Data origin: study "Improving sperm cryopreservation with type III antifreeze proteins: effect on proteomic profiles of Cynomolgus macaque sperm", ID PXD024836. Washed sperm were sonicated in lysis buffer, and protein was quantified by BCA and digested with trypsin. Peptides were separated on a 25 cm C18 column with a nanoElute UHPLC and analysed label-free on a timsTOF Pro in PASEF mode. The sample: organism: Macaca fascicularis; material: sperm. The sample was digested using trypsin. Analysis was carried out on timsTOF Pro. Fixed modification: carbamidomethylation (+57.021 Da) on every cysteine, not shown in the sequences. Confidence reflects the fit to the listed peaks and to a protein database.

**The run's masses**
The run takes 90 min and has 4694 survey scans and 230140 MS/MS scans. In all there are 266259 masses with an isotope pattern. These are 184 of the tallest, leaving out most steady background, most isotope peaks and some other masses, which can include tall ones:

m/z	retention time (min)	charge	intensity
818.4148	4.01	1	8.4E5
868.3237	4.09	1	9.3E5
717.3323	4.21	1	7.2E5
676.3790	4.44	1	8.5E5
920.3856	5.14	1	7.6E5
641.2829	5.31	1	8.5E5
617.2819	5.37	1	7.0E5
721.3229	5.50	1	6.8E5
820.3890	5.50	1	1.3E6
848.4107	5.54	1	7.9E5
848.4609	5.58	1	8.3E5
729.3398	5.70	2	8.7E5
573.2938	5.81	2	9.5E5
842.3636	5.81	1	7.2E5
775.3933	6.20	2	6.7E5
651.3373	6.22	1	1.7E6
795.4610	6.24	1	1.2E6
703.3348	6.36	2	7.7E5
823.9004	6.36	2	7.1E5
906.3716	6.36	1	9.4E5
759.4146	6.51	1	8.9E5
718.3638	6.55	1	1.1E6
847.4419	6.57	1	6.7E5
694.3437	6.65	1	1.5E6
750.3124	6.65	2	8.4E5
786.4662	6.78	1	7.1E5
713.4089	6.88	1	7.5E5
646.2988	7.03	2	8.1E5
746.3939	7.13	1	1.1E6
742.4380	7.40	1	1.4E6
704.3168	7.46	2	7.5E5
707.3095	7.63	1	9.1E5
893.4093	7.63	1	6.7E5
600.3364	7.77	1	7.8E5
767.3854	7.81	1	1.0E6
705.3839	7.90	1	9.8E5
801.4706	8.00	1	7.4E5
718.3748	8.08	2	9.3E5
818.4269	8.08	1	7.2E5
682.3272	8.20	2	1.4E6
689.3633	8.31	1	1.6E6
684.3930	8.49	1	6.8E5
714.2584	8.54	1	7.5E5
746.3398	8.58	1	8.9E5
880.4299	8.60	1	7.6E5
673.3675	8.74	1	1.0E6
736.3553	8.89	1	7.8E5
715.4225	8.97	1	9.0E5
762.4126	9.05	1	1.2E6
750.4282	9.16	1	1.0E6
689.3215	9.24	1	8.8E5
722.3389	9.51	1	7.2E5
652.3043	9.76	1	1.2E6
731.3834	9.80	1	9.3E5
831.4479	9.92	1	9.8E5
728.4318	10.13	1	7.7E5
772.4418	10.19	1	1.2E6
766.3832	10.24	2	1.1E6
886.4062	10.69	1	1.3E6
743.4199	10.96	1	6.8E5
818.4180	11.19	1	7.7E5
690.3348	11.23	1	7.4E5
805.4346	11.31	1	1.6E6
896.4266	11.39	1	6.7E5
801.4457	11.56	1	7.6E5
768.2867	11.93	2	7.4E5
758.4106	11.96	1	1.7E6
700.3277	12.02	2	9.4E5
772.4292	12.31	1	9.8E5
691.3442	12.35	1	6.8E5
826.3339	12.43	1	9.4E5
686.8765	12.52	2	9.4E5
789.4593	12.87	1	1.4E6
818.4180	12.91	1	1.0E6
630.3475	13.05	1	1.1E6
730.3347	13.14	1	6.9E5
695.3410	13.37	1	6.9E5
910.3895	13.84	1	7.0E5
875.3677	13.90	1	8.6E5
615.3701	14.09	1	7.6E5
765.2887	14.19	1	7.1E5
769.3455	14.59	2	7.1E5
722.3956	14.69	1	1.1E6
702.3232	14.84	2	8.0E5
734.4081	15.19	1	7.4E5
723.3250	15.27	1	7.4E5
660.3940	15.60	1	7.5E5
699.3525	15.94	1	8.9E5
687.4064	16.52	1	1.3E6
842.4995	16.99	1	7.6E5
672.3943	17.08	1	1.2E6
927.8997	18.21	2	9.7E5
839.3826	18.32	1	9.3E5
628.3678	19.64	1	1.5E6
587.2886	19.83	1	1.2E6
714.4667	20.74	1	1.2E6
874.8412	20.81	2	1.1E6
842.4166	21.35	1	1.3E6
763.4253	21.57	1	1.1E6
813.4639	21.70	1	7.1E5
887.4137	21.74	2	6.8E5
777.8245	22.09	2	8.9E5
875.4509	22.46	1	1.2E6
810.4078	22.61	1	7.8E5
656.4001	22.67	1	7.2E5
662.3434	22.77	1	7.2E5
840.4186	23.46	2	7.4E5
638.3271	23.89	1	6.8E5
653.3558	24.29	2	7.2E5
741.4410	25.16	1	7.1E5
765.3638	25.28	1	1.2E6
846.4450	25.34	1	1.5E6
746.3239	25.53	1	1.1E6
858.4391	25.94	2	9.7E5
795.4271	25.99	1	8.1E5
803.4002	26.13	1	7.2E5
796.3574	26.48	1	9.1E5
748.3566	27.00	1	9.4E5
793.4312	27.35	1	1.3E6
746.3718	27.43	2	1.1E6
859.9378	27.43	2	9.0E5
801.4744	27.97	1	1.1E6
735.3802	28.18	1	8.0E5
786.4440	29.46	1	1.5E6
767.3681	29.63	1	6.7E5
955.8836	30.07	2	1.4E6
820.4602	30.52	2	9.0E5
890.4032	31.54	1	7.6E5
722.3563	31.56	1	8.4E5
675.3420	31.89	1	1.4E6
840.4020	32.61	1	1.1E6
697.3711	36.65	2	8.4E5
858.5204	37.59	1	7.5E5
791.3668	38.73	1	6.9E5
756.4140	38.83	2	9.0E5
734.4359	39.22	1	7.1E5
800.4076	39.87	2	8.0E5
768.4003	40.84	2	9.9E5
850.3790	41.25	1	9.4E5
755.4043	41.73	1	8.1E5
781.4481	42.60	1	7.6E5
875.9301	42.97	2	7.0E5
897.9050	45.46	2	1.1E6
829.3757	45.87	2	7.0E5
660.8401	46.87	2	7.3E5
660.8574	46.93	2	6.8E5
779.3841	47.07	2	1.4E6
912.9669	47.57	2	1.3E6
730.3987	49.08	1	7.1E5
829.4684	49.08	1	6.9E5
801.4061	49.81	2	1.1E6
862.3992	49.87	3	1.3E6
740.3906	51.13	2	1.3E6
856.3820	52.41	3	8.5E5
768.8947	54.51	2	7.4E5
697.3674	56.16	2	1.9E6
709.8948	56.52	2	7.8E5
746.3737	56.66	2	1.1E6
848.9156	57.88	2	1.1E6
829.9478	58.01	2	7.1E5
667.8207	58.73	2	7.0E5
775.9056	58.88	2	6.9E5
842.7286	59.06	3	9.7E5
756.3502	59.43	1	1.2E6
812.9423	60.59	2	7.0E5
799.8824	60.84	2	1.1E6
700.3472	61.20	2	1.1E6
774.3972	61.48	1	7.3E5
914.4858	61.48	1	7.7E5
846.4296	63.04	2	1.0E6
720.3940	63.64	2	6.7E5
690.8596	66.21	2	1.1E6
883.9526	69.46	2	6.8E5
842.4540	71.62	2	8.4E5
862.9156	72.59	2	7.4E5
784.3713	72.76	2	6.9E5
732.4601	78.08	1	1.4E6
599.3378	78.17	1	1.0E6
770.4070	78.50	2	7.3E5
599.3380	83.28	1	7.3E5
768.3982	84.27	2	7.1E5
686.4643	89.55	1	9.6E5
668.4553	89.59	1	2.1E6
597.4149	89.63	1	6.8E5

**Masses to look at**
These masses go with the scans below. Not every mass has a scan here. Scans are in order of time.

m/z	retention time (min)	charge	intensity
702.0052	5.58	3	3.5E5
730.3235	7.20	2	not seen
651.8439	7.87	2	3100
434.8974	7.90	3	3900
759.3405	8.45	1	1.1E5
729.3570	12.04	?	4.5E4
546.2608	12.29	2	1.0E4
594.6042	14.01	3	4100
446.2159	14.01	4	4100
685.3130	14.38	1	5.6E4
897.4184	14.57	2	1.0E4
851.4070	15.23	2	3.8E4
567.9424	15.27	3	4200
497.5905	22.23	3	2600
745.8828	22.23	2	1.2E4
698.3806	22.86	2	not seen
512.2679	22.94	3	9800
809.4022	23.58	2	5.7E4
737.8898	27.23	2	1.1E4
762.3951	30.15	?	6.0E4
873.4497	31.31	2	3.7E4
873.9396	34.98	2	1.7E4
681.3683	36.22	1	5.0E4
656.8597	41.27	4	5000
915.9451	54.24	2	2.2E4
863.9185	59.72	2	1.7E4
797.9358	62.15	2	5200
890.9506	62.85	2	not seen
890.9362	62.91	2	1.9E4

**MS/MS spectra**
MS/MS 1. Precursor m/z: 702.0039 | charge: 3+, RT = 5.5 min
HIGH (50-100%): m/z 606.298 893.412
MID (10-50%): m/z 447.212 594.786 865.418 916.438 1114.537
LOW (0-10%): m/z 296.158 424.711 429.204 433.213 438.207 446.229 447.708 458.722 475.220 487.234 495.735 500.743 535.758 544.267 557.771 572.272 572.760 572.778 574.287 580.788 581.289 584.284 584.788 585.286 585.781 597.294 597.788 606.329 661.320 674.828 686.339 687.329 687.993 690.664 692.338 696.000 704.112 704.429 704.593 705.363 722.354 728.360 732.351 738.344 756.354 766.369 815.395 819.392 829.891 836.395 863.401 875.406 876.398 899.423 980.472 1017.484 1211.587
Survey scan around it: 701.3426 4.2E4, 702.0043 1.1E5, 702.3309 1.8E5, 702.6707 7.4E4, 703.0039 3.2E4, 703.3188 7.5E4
Possible peptides: unidentified

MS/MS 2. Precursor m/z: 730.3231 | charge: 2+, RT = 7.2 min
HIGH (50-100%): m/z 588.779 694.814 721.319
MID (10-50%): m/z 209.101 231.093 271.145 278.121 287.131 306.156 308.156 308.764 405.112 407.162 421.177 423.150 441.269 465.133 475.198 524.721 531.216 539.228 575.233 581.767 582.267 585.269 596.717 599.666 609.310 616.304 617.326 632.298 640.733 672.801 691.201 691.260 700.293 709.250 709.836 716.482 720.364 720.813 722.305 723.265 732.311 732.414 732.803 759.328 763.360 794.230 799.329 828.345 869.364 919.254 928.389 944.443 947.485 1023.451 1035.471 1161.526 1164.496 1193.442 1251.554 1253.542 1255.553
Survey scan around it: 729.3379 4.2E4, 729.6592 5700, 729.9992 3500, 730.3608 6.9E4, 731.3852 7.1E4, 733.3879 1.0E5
Possible peptides:
- AHSEGNTTAGLDMR, probability 80%
Fragment annotation:
* 306.156 = y2 +MR
* 421.177 = y3 +D
* 763.360 = y7
* 1035.471 = y10 +GNT
* 1251.554 = y12 +SE
* 694.814 = y13²⁺ +H
* 209.101 = b2 +AH
* 869.364 = b9
* 278.121 = b3-H2O
* 407.162 = b4-H2O
* 721.319 = parent-H2O²⁺

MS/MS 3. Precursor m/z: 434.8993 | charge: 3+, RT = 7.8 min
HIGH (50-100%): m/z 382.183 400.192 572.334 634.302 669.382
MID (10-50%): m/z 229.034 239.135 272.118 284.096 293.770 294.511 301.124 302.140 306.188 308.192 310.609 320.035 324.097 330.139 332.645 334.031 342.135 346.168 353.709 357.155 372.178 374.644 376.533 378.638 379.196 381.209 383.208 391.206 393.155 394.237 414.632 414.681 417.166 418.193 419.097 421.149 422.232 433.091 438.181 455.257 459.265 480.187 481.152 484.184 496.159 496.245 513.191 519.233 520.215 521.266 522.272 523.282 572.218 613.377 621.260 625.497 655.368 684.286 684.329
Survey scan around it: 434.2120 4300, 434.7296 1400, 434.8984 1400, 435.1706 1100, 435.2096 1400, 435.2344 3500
Possible peptides:
- HYVPHPPINTK, probability 40%
Fragment annotation:
* 572.334 = y5
* 669.382 = y6 +P
* 301.124 = b2 +HY
* 400.192 = b3 +V
* 634.302 = b5 +PH
* 382.183 = b3-H2O
* 308.192 = int PPI
* 422.232 = int PPIN
* 523.282 = int PPINT

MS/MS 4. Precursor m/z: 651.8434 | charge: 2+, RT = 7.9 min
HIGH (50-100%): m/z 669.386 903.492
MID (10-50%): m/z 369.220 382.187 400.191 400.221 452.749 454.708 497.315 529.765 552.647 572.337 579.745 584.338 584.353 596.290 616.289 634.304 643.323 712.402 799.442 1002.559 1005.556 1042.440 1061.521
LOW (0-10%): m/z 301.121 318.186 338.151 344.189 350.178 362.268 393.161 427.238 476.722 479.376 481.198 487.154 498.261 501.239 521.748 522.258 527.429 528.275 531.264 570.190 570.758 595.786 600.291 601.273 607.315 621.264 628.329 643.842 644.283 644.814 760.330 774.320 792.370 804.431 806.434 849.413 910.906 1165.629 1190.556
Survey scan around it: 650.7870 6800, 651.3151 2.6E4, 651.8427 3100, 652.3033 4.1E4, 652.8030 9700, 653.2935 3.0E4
Possible peptides:
- HYVPHPPINTK, probability 99%
Fragment annotation:
* 572.337 = y5
* 669.386 = y6 +P
* 806.434 = y7 +H
* 903.492 = y8 +P
* 1002.559 = y9 +V
* 1165.629 = y10 +Y
* 301.121 = b2 +HY
* 400.191 = b3 +V
* 634.304 = b5 +PH
* 528.275 = b9²⁺
* 344.189 = y3-H2O
* 382.187 = b3-H2O
* 616.289 = b5-H2O
* 643.323 = parent-NH3²⁺

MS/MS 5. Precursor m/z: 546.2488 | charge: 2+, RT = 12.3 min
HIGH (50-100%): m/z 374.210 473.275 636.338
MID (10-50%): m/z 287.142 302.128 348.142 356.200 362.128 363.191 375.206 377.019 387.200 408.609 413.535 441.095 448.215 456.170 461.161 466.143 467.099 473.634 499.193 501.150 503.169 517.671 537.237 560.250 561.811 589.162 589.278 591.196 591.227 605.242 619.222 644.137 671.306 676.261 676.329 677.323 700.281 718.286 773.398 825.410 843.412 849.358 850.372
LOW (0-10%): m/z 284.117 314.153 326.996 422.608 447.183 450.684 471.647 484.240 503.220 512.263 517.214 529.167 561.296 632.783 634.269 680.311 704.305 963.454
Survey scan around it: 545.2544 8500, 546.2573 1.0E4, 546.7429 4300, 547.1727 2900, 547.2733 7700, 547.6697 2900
Possible peptides:
- TGCHYVGAAR, probability 60%
Fragment annotation:
* 374.210 = y4
* 473.275 = y5 +V
* 636.338 = y6 +Y
* 773.398 = y7 +H
* 387.200 = y7²⁺
* 456.170 = b4
* 619.222 = b5 +Y
* 718.286 = b6 +V
* 356.200 = y4-H2O
* 700.281 = b6-H2O
* 591.227 = a5
* 537.237 = parent-H2O²⁺

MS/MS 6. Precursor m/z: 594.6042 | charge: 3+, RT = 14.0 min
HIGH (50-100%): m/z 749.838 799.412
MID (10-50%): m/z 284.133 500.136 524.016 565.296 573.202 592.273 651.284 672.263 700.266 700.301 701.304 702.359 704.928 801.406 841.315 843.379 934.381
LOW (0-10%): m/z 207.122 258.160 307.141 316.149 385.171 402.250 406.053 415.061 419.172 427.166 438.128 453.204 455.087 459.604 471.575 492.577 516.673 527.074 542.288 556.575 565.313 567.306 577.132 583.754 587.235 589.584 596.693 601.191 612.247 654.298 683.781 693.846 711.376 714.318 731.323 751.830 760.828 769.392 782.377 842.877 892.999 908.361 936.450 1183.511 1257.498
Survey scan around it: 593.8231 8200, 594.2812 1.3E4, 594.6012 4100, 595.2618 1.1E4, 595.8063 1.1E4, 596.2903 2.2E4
Possible peptides:
- PWVTDCSHPHYVAGR, probability 99%
Fragment annotation:
* 402.250 = y4
* 565.313 = y5 +Y
* 702.359 = y6 +H
* 799.412 = y7 +P
* 1183.511 = y10 +CSH
* 592.273 = y10²⁺
* 700.301 = y12²⁺ +TD
* 749.838 = y13²⁺ +V
* 842.877 = y14²⁺ +W
* 284.133 = b2 +PW
* 782.377 = y7-NH3
* 583.754 = y10-NH3²⁺
* 731.323 = b12-H2O²⁺
* 316.149 = int VTD

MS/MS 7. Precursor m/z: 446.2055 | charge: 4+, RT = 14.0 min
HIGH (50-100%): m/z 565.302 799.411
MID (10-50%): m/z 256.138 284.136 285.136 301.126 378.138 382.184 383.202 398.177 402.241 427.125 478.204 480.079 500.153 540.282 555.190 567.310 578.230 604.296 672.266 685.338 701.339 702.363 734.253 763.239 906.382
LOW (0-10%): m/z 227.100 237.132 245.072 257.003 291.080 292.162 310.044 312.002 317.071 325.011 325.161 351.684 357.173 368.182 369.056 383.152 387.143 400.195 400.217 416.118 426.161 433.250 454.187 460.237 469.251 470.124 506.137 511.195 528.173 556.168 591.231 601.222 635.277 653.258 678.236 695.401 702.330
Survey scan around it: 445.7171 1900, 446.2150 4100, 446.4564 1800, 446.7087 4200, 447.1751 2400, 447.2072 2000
Same neutral mass as scan 6, in a different charge state and at about the same time. The peaks in common include that scan's b2, y4, y5, y6 and y7.
Possible peptides:
- PWVTDCSHPHYVAGR, probability 90%
Fragment annotation:
* 402.241 = y4
* 565.302 = y5 +Y
* 702.363 = y6 +H
* 351.684 = y6²⁺
* 799.411 = y7 +P
* 284.136 = b2 +PW
* 383.202 = b3 +V
* 685.338 = y6-NH3
* 256.138 = a2
* 398.177 = int PHY
* 400.195 = int HYV
* 500.153 = int DCSH

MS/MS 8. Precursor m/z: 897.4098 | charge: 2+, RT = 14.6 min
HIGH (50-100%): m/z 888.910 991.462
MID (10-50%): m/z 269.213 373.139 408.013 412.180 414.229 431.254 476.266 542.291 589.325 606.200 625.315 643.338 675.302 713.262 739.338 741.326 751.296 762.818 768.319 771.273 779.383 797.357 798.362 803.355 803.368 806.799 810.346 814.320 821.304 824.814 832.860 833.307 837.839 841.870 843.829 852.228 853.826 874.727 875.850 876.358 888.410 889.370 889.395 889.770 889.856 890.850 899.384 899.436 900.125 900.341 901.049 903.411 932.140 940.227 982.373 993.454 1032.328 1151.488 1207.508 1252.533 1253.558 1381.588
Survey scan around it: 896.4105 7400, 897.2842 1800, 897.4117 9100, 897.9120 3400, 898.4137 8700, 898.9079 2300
Possible peptides:
- ISNVQTCPDESSSTLR, probability 90%
Fragment annotation:
* 779.383 = y7
* 991.462 = y9 +PD
* 1151.488 = y10 +C
* 1252.533 = y11 +T
* 797.357 = y14²⁺ +NVQ
* 414.229 = b4
* 542.291 = b5 +Q
* 643.338 = b6 +T
* 803.368 = b7 +C
* 625.315 = b6-H2O
* 888.410 = parent-H2O²⁺
* 888.910 = parent-NH3²⁺

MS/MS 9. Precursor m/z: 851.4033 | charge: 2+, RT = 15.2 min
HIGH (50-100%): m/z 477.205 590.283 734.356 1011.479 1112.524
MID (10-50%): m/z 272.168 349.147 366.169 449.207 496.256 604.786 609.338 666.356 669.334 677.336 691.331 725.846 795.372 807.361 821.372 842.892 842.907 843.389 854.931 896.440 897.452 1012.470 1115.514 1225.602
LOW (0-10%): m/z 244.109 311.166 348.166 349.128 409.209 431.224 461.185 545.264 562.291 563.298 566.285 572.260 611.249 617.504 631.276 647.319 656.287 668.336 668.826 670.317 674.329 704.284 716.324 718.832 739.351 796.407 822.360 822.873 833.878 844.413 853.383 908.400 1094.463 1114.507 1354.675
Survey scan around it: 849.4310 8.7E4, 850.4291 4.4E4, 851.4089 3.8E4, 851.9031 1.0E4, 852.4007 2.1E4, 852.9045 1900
Possible peptides:
- AYNQITDTEGISHPR, probability 99%
Fragment annotation:
* 272.168 = y2 +PR
* 496.256 = y4 +SH
* 609.338 = y5 +I
* 666.356 = y6 +G
* 896.440 = y8 +TE
* 1011.479 = y9 +D
* 1112.524 = y10 +T
* 1225.602 = y11 +I
* 677.336 = y12²⁺ +Q
* 734.356 = y13²⁺ +N
* 349.147 = b3 +AYN
* 477.205 = b4 +Q
* 590.283 = b5 +I
* 691.331 = b6 +T
* 604.786 = y11-NH3²⁺
* 668.336 = y12-H2O²⁺
* 668.826 = y12-NH3²⁺
* 725.846 = y13-NH3²⁺
* 807.361 = y14-NH3²⁺
* 449.207 = a4
* 562.291 = a5
* 842.892 = parent-NH3²⁺
* 669.334 = y12-NH3²⁺ isotope

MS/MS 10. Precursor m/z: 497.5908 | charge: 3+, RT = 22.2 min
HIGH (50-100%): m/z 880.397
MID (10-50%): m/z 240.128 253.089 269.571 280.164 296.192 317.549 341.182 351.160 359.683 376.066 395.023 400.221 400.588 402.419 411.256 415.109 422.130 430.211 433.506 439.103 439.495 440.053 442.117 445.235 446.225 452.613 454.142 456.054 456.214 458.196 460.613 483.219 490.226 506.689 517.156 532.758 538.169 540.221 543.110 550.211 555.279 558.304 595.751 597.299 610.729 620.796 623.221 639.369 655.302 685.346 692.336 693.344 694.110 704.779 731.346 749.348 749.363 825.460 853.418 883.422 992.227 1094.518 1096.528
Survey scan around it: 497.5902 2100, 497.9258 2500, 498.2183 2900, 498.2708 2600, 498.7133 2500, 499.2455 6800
Possible peptides:
- SPIVTIMGHVDHGK, probability 90%
Fragment annotation:
* 456.214 = y4
* 555.279 = y5 +V
* 692.336 = y6 +H
* 749.363 = y7 +G
* 880.397 = y8 +M
* 1094.518 = y10 +TI
* 597.299 = y11²⁺ +V
* 731.346 = y7-H2O
* 280.164 = b3-H2O
* 411.256 = int PIVT

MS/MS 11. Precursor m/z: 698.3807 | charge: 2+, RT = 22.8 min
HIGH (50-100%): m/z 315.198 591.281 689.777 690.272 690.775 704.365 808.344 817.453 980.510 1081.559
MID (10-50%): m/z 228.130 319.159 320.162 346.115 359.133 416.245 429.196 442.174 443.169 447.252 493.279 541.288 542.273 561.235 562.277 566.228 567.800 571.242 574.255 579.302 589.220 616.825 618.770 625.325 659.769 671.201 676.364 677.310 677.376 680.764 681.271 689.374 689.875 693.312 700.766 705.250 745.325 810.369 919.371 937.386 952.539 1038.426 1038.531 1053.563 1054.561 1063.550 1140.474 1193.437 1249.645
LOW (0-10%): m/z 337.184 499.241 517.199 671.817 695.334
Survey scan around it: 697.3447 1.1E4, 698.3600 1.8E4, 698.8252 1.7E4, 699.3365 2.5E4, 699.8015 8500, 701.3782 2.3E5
Possible peptides:
- RVYGDIIYTPAK, probability 99%
Fragment annotation:
* 315.198 = y3 +PAK
* 416.245 = y4 +T
* 579.302 = y5 +Y
* 591.281 = b5
* 704.365 = b6 +I
* 817.453 = b7 +I
* 980.510 = b8 +Y
* 1081.559 = b9 +T
* 541.288 = b9²⁺
* 1249.645 = b11 +PA
* 625.325 = b11²⁺
* 562.277 = y5-NH3
* 574.255 = b5-NH3
* 1063.550 = b9-H2O
* 1053.563 = a9
* 689.374 = parent-H2O²⁺
* 689.875 = parent-NH3²⁺

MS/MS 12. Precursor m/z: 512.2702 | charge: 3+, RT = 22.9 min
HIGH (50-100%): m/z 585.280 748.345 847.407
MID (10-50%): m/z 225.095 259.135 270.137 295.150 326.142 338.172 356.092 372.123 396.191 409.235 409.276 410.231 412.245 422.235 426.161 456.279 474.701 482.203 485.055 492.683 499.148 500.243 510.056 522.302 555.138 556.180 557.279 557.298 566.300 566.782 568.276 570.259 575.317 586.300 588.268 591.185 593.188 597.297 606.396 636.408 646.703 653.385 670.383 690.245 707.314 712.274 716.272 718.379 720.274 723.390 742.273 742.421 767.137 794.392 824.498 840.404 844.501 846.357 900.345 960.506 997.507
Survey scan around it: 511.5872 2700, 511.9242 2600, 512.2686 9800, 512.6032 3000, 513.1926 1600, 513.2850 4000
Possible peptides:
- YSKPVLVYSWHR, probability 90%
Fragment annotation:
* 585.280 = y4
* 748.345 = y5 +Y
* 847.407 = y6 +V
* 960.506 = y7 +L
* 575.317 = b5
* 295.150 = y2-NH3
* 557.298 = b5-H2O
* 670.383 = b6-H2O
* 409.276 = int PVLV

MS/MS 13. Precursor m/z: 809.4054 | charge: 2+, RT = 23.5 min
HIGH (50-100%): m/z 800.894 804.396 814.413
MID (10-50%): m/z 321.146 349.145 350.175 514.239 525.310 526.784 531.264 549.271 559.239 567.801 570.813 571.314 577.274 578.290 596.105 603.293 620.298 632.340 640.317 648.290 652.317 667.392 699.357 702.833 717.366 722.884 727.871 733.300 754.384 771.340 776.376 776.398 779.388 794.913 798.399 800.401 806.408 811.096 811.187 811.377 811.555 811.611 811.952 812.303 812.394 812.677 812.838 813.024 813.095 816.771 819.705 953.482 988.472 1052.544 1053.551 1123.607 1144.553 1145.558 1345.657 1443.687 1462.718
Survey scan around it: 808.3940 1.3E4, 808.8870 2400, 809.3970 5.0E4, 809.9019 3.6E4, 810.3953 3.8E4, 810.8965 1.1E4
Possible peptides:
- YGQEAVRPSVGPMAR, probability 99%
Fragment annotation:
* 531.264 = y5
* 717.366 = y7 +SV
* 814.413 = y8 +P
* 570.813 = y11²⁺ +AVR
* 699.357 = y13²⁺ +QE
* 727.871 = y14²⁺ +G
* 349.145 = b3 +YGQ
* 648.290 = b6 +EAV
* 804.396 = b7 +R
* 988.472 = b9 +PS
* 1144.553 = b11 +VG
* 1443.687 = b14 +PMA
* 514.239 = y5-NH3
* 953.482 = y9-NH3
* 1052.544 = y10-NH3
* 526.784 = y10-NH3²⁺
* 620.298 = a6
* 776.398 = a7
* 800.401 = parent-H2O²⁺
* 800.894 = parent-NH3²⁺
* 1145.558 = b11 isotope

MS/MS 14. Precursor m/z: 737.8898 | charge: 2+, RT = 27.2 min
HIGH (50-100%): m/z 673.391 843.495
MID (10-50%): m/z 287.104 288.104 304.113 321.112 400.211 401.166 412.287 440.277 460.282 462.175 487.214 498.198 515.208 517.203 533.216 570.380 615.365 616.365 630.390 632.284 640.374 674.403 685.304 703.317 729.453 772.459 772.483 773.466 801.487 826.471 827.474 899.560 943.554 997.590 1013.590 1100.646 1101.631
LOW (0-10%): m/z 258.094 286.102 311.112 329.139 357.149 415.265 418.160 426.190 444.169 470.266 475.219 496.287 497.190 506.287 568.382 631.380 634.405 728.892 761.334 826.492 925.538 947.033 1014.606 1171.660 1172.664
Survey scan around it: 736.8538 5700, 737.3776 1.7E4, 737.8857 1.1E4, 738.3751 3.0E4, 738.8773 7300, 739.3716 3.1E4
Possible peptides:
- DTSASAVAVGLK(+43.01)QGK, probability 85%
Fragment annotation:
* 616.365 = y5
* 673.391 = y6 +G
* 772.459 = y7 +V
* 843.495 = y8 +A
* 1013.590 = y10 +AV
* 1100.646 = y11 +S
* 1171.660 = y12 +A
* 304.113 = b3 +DTS
* 462.175 = b5 +AS
* 533.216 = b6 +A
* 632.284 = b7 +V
* 703.317 = b8 +A
* 826.471 = y8-NH3
* 925.538 = y9-NH3
* 286.102 = b3-H2O
* 444.169 = b5-H2O
* 515.208 = b6-H2O
* 685.304 = b8-H2O
* 728.892 = parent-H2O²⁺
* 470.266 = int GLK(+43.01)Q
* 1172.664 = y12 isotope

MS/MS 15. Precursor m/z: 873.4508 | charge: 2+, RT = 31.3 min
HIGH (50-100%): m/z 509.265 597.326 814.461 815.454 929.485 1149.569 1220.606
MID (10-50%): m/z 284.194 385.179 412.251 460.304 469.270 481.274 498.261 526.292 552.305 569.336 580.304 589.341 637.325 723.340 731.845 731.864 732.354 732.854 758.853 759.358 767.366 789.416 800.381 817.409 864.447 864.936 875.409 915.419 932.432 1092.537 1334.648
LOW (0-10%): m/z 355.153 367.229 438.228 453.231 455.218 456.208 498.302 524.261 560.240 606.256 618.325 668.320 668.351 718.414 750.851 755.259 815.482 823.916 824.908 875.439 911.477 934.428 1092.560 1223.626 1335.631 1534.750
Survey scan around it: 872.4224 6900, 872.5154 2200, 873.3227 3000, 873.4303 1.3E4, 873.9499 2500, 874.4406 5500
Possible peptides:
- VLAQNAGYDPQETLVK, probability 99%
Fragment annotation:
* 460.304 = y4
* 589.341 = y5 +E
* 814.461 = y7 +PQ
* 929.485 = y8 +D
* 1092.560 = y9 +Y
* 1149.569 = y10 +G
* 1220.606 = y11 +A
* 1334.648 = y12 +N
* 731.864 = y13²⁺ +Q
* 767.366 = y14²⁺ +A
* 823.916 = y15²⁺ +L
* 284.194 = b3 +VLA
* 412.251 = b4 +Q
* 526.292 = b5 +N
* 597.326 = b6 +A
* 817.409 = b8 +GY
* 932.432 = b9 +D
* 911.477 = y8-H2O
* 723.340 = y13-NH3²⁺
* 758.853 = y14-NH3²⁺
* 509.265 = b5-NH3
* 580.304 = b6-NH3
* 637.325 = b7-NH3
* 800.381 = b8-NH3
* 915.419 = b9-NH3
* 498.302 = a5
* 569.336 = a6
* 789.416 = a8
* 864.447 = parent-H2O²⁺
* 864.936 = parent-NH3²⁺
* 385.179 = int AQNA
* 456.208 = int PQET
* 668.351 = int PQETLV
* 759.358 = y14-NH3²⁺ isotope

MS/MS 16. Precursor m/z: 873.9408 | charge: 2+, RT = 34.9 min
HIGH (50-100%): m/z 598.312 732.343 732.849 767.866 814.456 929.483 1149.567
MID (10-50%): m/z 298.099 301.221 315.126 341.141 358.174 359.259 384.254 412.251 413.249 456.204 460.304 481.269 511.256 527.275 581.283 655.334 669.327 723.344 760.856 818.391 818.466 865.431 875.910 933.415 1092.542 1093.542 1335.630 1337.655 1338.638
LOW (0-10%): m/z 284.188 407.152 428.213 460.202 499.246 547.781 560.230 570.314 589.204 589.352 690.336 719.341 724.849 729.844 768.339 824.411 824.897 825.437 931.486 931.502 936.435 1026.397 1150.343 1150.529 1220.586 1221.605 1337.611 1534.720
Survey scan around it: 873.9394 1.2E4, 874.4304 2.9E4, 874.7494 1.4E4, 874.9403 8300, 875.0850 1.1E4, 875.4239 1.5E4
Relative to scan 15, this peptide measures about 0.98 Da heavier. The peaks in common include that scan's b4, y4, y5, y7, y8, y9, y10 and y11. Shifted by that mass: scan 15's b5 to 527.275, b6 to 598.312, b8 to 818.391, b9 to 933.415, y12 to 1335.630.
Possible peptides:
- VLAQN(+0.98)AGYDPQETLVK, probability 99%
Fragment annotation:
* 359.259 = y3 +LVK
* 460.304 = y4 +T
* 589.352 = y5 +E
* 814.456 = y7 +PQ
* 929.483 = y8 +D
* 1092.542 = y9 +Y
* 1149.567 = y10 +G
* 1220.586 = y11 +A
* 1335.630 = y12 +N(+0.98)
* 732.343 = y13²⁺ +Q
* 1534.720 = y14 +A
* 767.866 = y14²⁺
* 824.411 = y15²⁺ +L
* 412.251 = b4
* 527.275 = b5 +N(+0.98)
* 598.312 = b6 +A
* 655.334 = b7 +G
* 818.391 = b8 +Y
* 933.415 = b9 +D
* 723.344 = y13-H2O²⁺
* 581.283 = b6-NH3
* 384.254 = a4
* 570.314 = a6
* 865.431 = parent-NH3²⁺
* 315.126 = int AQN(+0.98)
* 341.141 = int DPQ
* 407.152 = int N(+0.98)AGY
* 456.204 = int PQET
* 732.849 = y13²⁺ isotope
* 1093.542 = y9 isotope

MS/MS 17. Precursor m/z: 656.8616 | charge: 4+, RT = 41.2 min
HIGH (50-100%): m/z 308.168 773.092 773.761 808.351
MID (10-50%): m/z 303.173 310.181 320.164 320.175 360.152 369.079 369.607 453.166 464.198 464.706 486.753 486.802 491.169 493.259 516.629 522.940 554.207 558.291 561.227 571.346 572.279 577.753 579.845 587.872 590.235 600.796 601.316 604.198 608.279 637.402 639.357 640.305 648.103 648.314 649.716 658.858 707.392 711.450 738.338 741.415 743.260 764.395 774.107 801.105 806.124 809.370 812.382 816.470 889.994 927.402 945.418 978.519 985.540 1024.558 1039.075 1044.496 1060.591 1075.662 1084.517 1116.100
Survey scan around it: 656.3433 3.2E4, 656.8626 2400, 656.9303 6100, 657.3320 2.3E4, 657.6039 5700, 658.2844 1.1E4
Possible peptides:
- AHVPTLQVLRPGLVVVHAEDGTTSK, probability 90%
Fragment annotation:
* 493.259 = y5
* 608.279 = y6 +D
* 808.351 = y8 +AE
* 945.418 = y9 +H
* 1044.496 = y10 +V
* 572.279 = y11²⁺ +V
* 889.994 = y17²⁺
* 773.092 = y22³⁺
* 806.124 = y23³⁺ +V
* 308.168 = b3 +AHV
* 310.181 = b6²⁺ +PTL
* 927.402 = y9-H2O
* 464.706 = y9-NH3²⁺
* 453.166 = int HAED

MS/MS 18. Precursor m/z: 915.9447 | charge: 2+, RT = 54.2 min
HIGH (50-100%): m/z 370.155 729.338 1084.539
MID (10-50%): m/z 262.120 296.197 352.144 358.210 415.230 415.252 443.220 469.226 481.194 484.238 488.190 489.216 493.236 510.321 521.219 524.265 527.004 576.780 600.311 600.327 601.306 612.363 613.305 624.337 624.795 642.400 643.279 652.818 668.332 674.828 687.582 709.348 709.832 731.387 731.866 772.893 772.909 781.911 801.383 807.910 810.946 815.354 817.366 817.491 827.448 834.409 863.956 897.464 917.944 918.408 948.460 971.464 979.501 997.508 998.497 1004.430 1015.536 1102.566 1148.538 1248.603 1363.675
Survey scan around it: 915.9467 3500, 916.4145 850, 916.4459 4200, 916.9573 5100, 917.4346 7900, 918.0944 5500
Possible peptides:
- TLPVVTESSTSPYVTSY, probability 90%
Fragment annotation:
* 370.155 = y3 +TSY
* 469.226 = y4 +V
* 729.338 = y6 +PY
* 1004.430 = y9 +STS
* 510.321 = b5
* 827.448 = b8 +TES
* 1015.536 = b10 +ST
* 1102.566 = b11 +S
* 352.144 = y3-H2O
* 997.508 = b10-H2O
* 1084.539 = b11-H2O

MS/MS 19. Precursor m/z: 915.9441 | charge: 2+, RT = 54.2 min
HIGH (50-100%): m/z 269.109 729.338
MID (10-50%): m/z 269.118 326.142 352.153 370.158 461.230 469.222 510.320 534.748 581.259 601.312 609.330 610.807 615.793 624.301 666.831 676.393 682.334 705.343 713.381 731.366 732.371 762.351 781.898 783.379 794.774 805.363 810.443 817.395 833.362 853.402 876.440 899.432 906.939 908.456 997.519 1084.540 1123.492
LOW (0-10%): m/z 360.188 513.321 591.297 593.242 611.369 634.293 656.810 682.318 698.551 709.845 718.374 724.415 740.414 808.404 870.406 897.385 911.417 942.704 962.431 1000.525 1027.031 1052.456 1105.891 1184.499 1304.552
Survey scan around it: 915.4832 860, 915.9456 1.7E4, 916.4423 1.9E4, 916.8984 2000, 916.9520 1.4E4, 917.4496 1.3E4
The same precursor as scan 18 and at about the same time. Shared peaks include that scan's b5, y3, y4 and y6.
Possible peptides:
- TLPVVTESSTSPYVTSY, probability 90%
Fragment annotation:
* 269.109 = y2 +SY
* 370.158 = y3 +T
* 469.222 = y4 +V
* 729.338 = y6 +PY
* 510.320 = b5
* 611.369 = b6 +T
* 740.414 = b7 +E
* 352.153 = y3-H2O
* 997.519 = b10-H2O
* 1084.540 = b11-H2O
* 906.939 = parent-H2O²⁺
* 360.188 = int PYV

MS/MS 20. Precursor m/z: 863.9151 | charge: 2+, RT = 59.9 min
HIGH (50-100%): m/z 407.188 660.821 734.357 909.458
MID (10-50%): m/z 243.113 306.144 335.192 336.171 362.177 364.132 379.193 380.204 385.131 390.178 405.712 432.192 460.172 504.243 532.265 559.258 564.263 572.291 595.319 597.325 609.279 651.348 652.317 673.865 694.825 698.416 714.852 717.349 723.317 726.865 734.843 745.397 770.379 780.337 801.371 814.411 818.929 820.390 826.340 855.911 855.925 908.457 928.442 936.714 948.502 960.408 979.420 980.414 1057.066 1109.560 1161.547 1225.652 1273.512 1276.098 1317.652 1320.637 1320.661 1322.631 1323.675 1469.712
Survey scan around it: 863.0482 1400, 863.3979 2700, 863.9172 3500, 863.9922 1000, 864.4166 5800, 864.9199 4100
Possible peptides:
- TSAFPDSLYECLPVK, probability 50%
Fragment annotation:
* 745.397 = y6
* 908.457 = y7 +Y
* 1320.661 = y11
* 660.821 = y11²⁺
* 734.357 = y12²⁺ +F
* 407.188 = b4
* 504.243 = b5 +P
* 652.317 = y11-NH3²⁺
* 801.371 = b8-H2O
* 379.193 = a4
* 306.144 = int SAF

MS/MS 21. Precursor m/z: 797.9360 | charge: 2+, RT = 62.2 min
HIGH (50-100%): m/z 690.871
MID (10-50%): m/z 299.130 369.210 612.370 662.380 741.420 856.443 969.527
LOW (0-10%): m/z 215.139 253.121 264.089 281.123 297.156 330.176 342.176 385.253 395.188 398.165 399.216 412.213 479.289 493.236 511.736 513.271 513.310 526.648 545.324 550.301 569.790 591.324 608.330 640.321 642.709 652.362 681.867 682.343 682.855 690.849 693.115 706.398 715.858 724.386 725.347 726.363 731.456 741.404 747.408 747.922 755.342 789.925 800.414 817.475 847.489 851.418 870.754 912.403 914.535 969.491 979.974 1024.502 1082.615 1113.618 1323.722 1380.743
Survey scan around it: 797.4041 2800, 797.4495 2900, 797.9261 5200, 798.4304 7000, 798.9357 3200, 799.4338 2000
Possible peptides:
- TIPSNLLDEVQLPR, probability 99%
Fragment annotation:
* 385.253 = y3 +LPR
* 513.310 = y4 +Q
* 612.370 = y5 +V
* 741.420 = y6 +E
* 856.443 = y7 +D
* 969.527 = y8 +L
* 1082.615 = y9 +L
* 1380.743 = y12 +PSN
* 690.871 = y12²⁺
* 747.408 = y13²⁺ +I
* 215.139 = b2 +TI
* 399.216 = b4 +PS
* 513.271 = b5 +N
* 1323.722 = b12
* 724.386 = y6-NH3
* 681.867 = y12-H2O²⁺
* 608.330 = b6-H2O
* 281.123 = int PSN-H2O
* 299.130 = int PSN
* 640.321 = int PSNLLD

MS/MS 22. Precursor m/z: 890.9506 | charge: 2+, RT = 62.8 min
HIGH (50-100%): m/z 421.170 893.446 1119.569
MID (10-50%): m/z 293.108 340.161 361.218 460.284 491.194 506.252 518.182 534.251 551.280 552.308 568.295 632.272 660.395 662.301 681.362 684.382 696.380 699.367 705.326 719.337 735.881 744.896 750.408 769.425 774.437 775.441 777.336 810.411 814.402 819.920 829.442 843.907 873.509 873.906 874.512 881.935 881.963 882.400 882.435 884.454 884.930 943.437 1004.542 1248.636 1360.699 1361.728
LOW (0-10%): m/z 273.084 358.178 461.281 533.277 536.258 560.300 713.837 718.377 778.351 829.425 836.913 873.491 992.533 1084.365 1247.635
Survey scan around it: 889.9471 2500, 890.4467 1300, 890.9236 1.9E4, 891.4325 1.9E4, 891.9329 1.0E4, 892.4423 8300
Possible peptides:
- YEQLQDMVNSLVVSR, probability 90%
Fragment annotation:
* 361.218 = y3 +VSR
* 460.284 = y4 +V
* 660.395 = y6 +SL
* 774.437 = y7 +N
* 873.509 = y8 +V
* 1004.542 = y9 +M
* 1119.569 = y10 +D
* 560.300 = y10²⁺
* 1247.635 = y11 +Q
* 1360.699 = y12 +L
* 744.896 = y13²⁺ +Q
* 293.108 = b2 +YE
* 421.170 = b3 +Q
* 534.251 = b4 +L
* 662.301 = b5 +Q
* 777.336 = b6 +D
* 551.280 = y10-H2O²⁺
* 735.881 = y13-H2O²⁺
* 881.935 = parent-H2O²⁺
* 882.435 = parent-NH3²⁺

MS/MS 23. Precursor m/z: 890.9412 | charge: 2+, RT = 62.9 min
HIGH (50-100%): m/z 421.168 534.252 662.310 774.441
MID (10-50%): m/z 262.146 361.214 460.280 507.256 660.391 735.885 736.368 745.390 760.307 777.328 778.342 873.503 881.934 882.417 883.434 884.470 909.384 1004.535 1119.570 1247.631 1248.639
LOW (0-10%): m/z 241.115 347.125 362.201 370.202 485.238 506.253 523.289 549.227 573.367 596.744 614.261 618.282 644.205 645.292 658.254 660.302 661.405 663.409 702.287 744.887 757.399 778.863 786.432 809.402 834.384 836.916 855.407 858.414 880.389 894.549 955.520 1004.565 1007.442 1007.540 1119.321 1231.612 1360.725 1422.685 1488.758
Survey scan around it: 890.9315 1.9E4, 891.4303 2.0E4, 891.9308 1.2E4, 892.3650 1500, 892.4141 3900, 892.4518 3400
Same precursor as scan 22 and at about the same time. Shared peaks include that scan's y6, y7, y8, y9, y10, y11, y12 and y13²⁺.
Possible peptides:
- YEQLQDMVNSLVVSR, probability 99%
Fragment annotation:
* 262.146 = y2 +SR
* 361.214 = y3 +V
* 460.280 = y4 +V
* 573.367 = y5 +L
* 660.391 = y6 +S
* 774.441 = y7 +N
* 873.503 = y8 +V
* 1004.565 = y9 +M
* 1119.570 = y10 +D
* 1247.631 = y11 +Q
* 1360.725 = y12 +L
* 1488.758 = y13 +Q
* 744.887 = y13²⁺
* 809.402 = y14²⁺ +E
* 421.168 = b3 +YEQ
* 534.252 = b4 +L
* 662.310 = b5 +Q
* 777.328 = b6 +D
* 1007.442 = b8 +MV
* 757.399 = y7-NH3
* 735.885 = y13-H2O²⁺
* 736.368 = y13-NH3²⁺
* 645.292 = b5-NH3
* 760.307 = b6-NH3
* 506.253 = a4
* 881.934 = parent-H2O²⁺
* 882.417 = parent-NH3²⁺
* 370.202 = int QLQ

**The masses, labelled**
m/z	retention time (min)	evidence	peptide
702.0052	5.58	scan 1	unlabelled
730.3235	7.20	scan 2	AHSEGNTTAGLDMR (uncertain)
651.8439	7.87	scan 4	HYVPHPPINTK
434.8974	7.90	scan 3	HYVPHPPINTK (only a guess)
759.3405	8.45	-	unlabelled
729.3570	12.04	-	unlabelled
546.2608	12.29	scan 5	TGCHYVGAAR (uncertain)
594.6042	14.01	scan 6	PWVTDCSHPHYVAGR
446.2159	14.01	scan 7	PWVTDCSHPHYVAGR
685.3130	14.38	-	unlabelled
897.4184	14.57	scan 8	ISNVQTCPDESSSTLR
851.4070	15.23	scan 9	AYNQITDTEGISHPR
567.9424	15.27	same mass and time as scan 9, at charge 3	AYNQITDTEGISHPR
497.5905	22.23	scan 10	SPIVTIMGHVDHGK
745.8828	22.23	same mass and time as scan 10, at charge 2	SPIVTIMGHVDHGK
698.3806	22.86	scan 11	RVYGDIIYTPAK
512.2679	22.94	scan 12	YSKPVLVYSWHR
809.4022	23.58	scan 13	YGQEAVRPSVGPMAR
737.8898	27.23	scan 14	DTSASAVAVGLK(+43.01)QGK
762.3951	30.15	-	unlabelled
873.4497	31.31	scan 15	VLAQNAGYDPQETLVK
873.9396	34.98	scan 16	VLAQN(+0.98)AGYDPQETLVK
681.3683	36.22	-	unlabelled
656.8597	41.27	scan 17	AHVPTLQVLRPGLVVVHAEDGTTSK
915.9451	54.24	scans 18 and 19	TLPVVTESSTSPYVTSY
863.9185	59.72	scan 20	TSAFPDSLYECLPVK (uncertain)
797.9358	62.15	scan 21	TIPSNLLDEVQLPR
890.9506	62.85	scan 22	YEQLQDMVNSLVVSR
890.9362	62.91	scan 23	YEQLQDMVNSLVVSR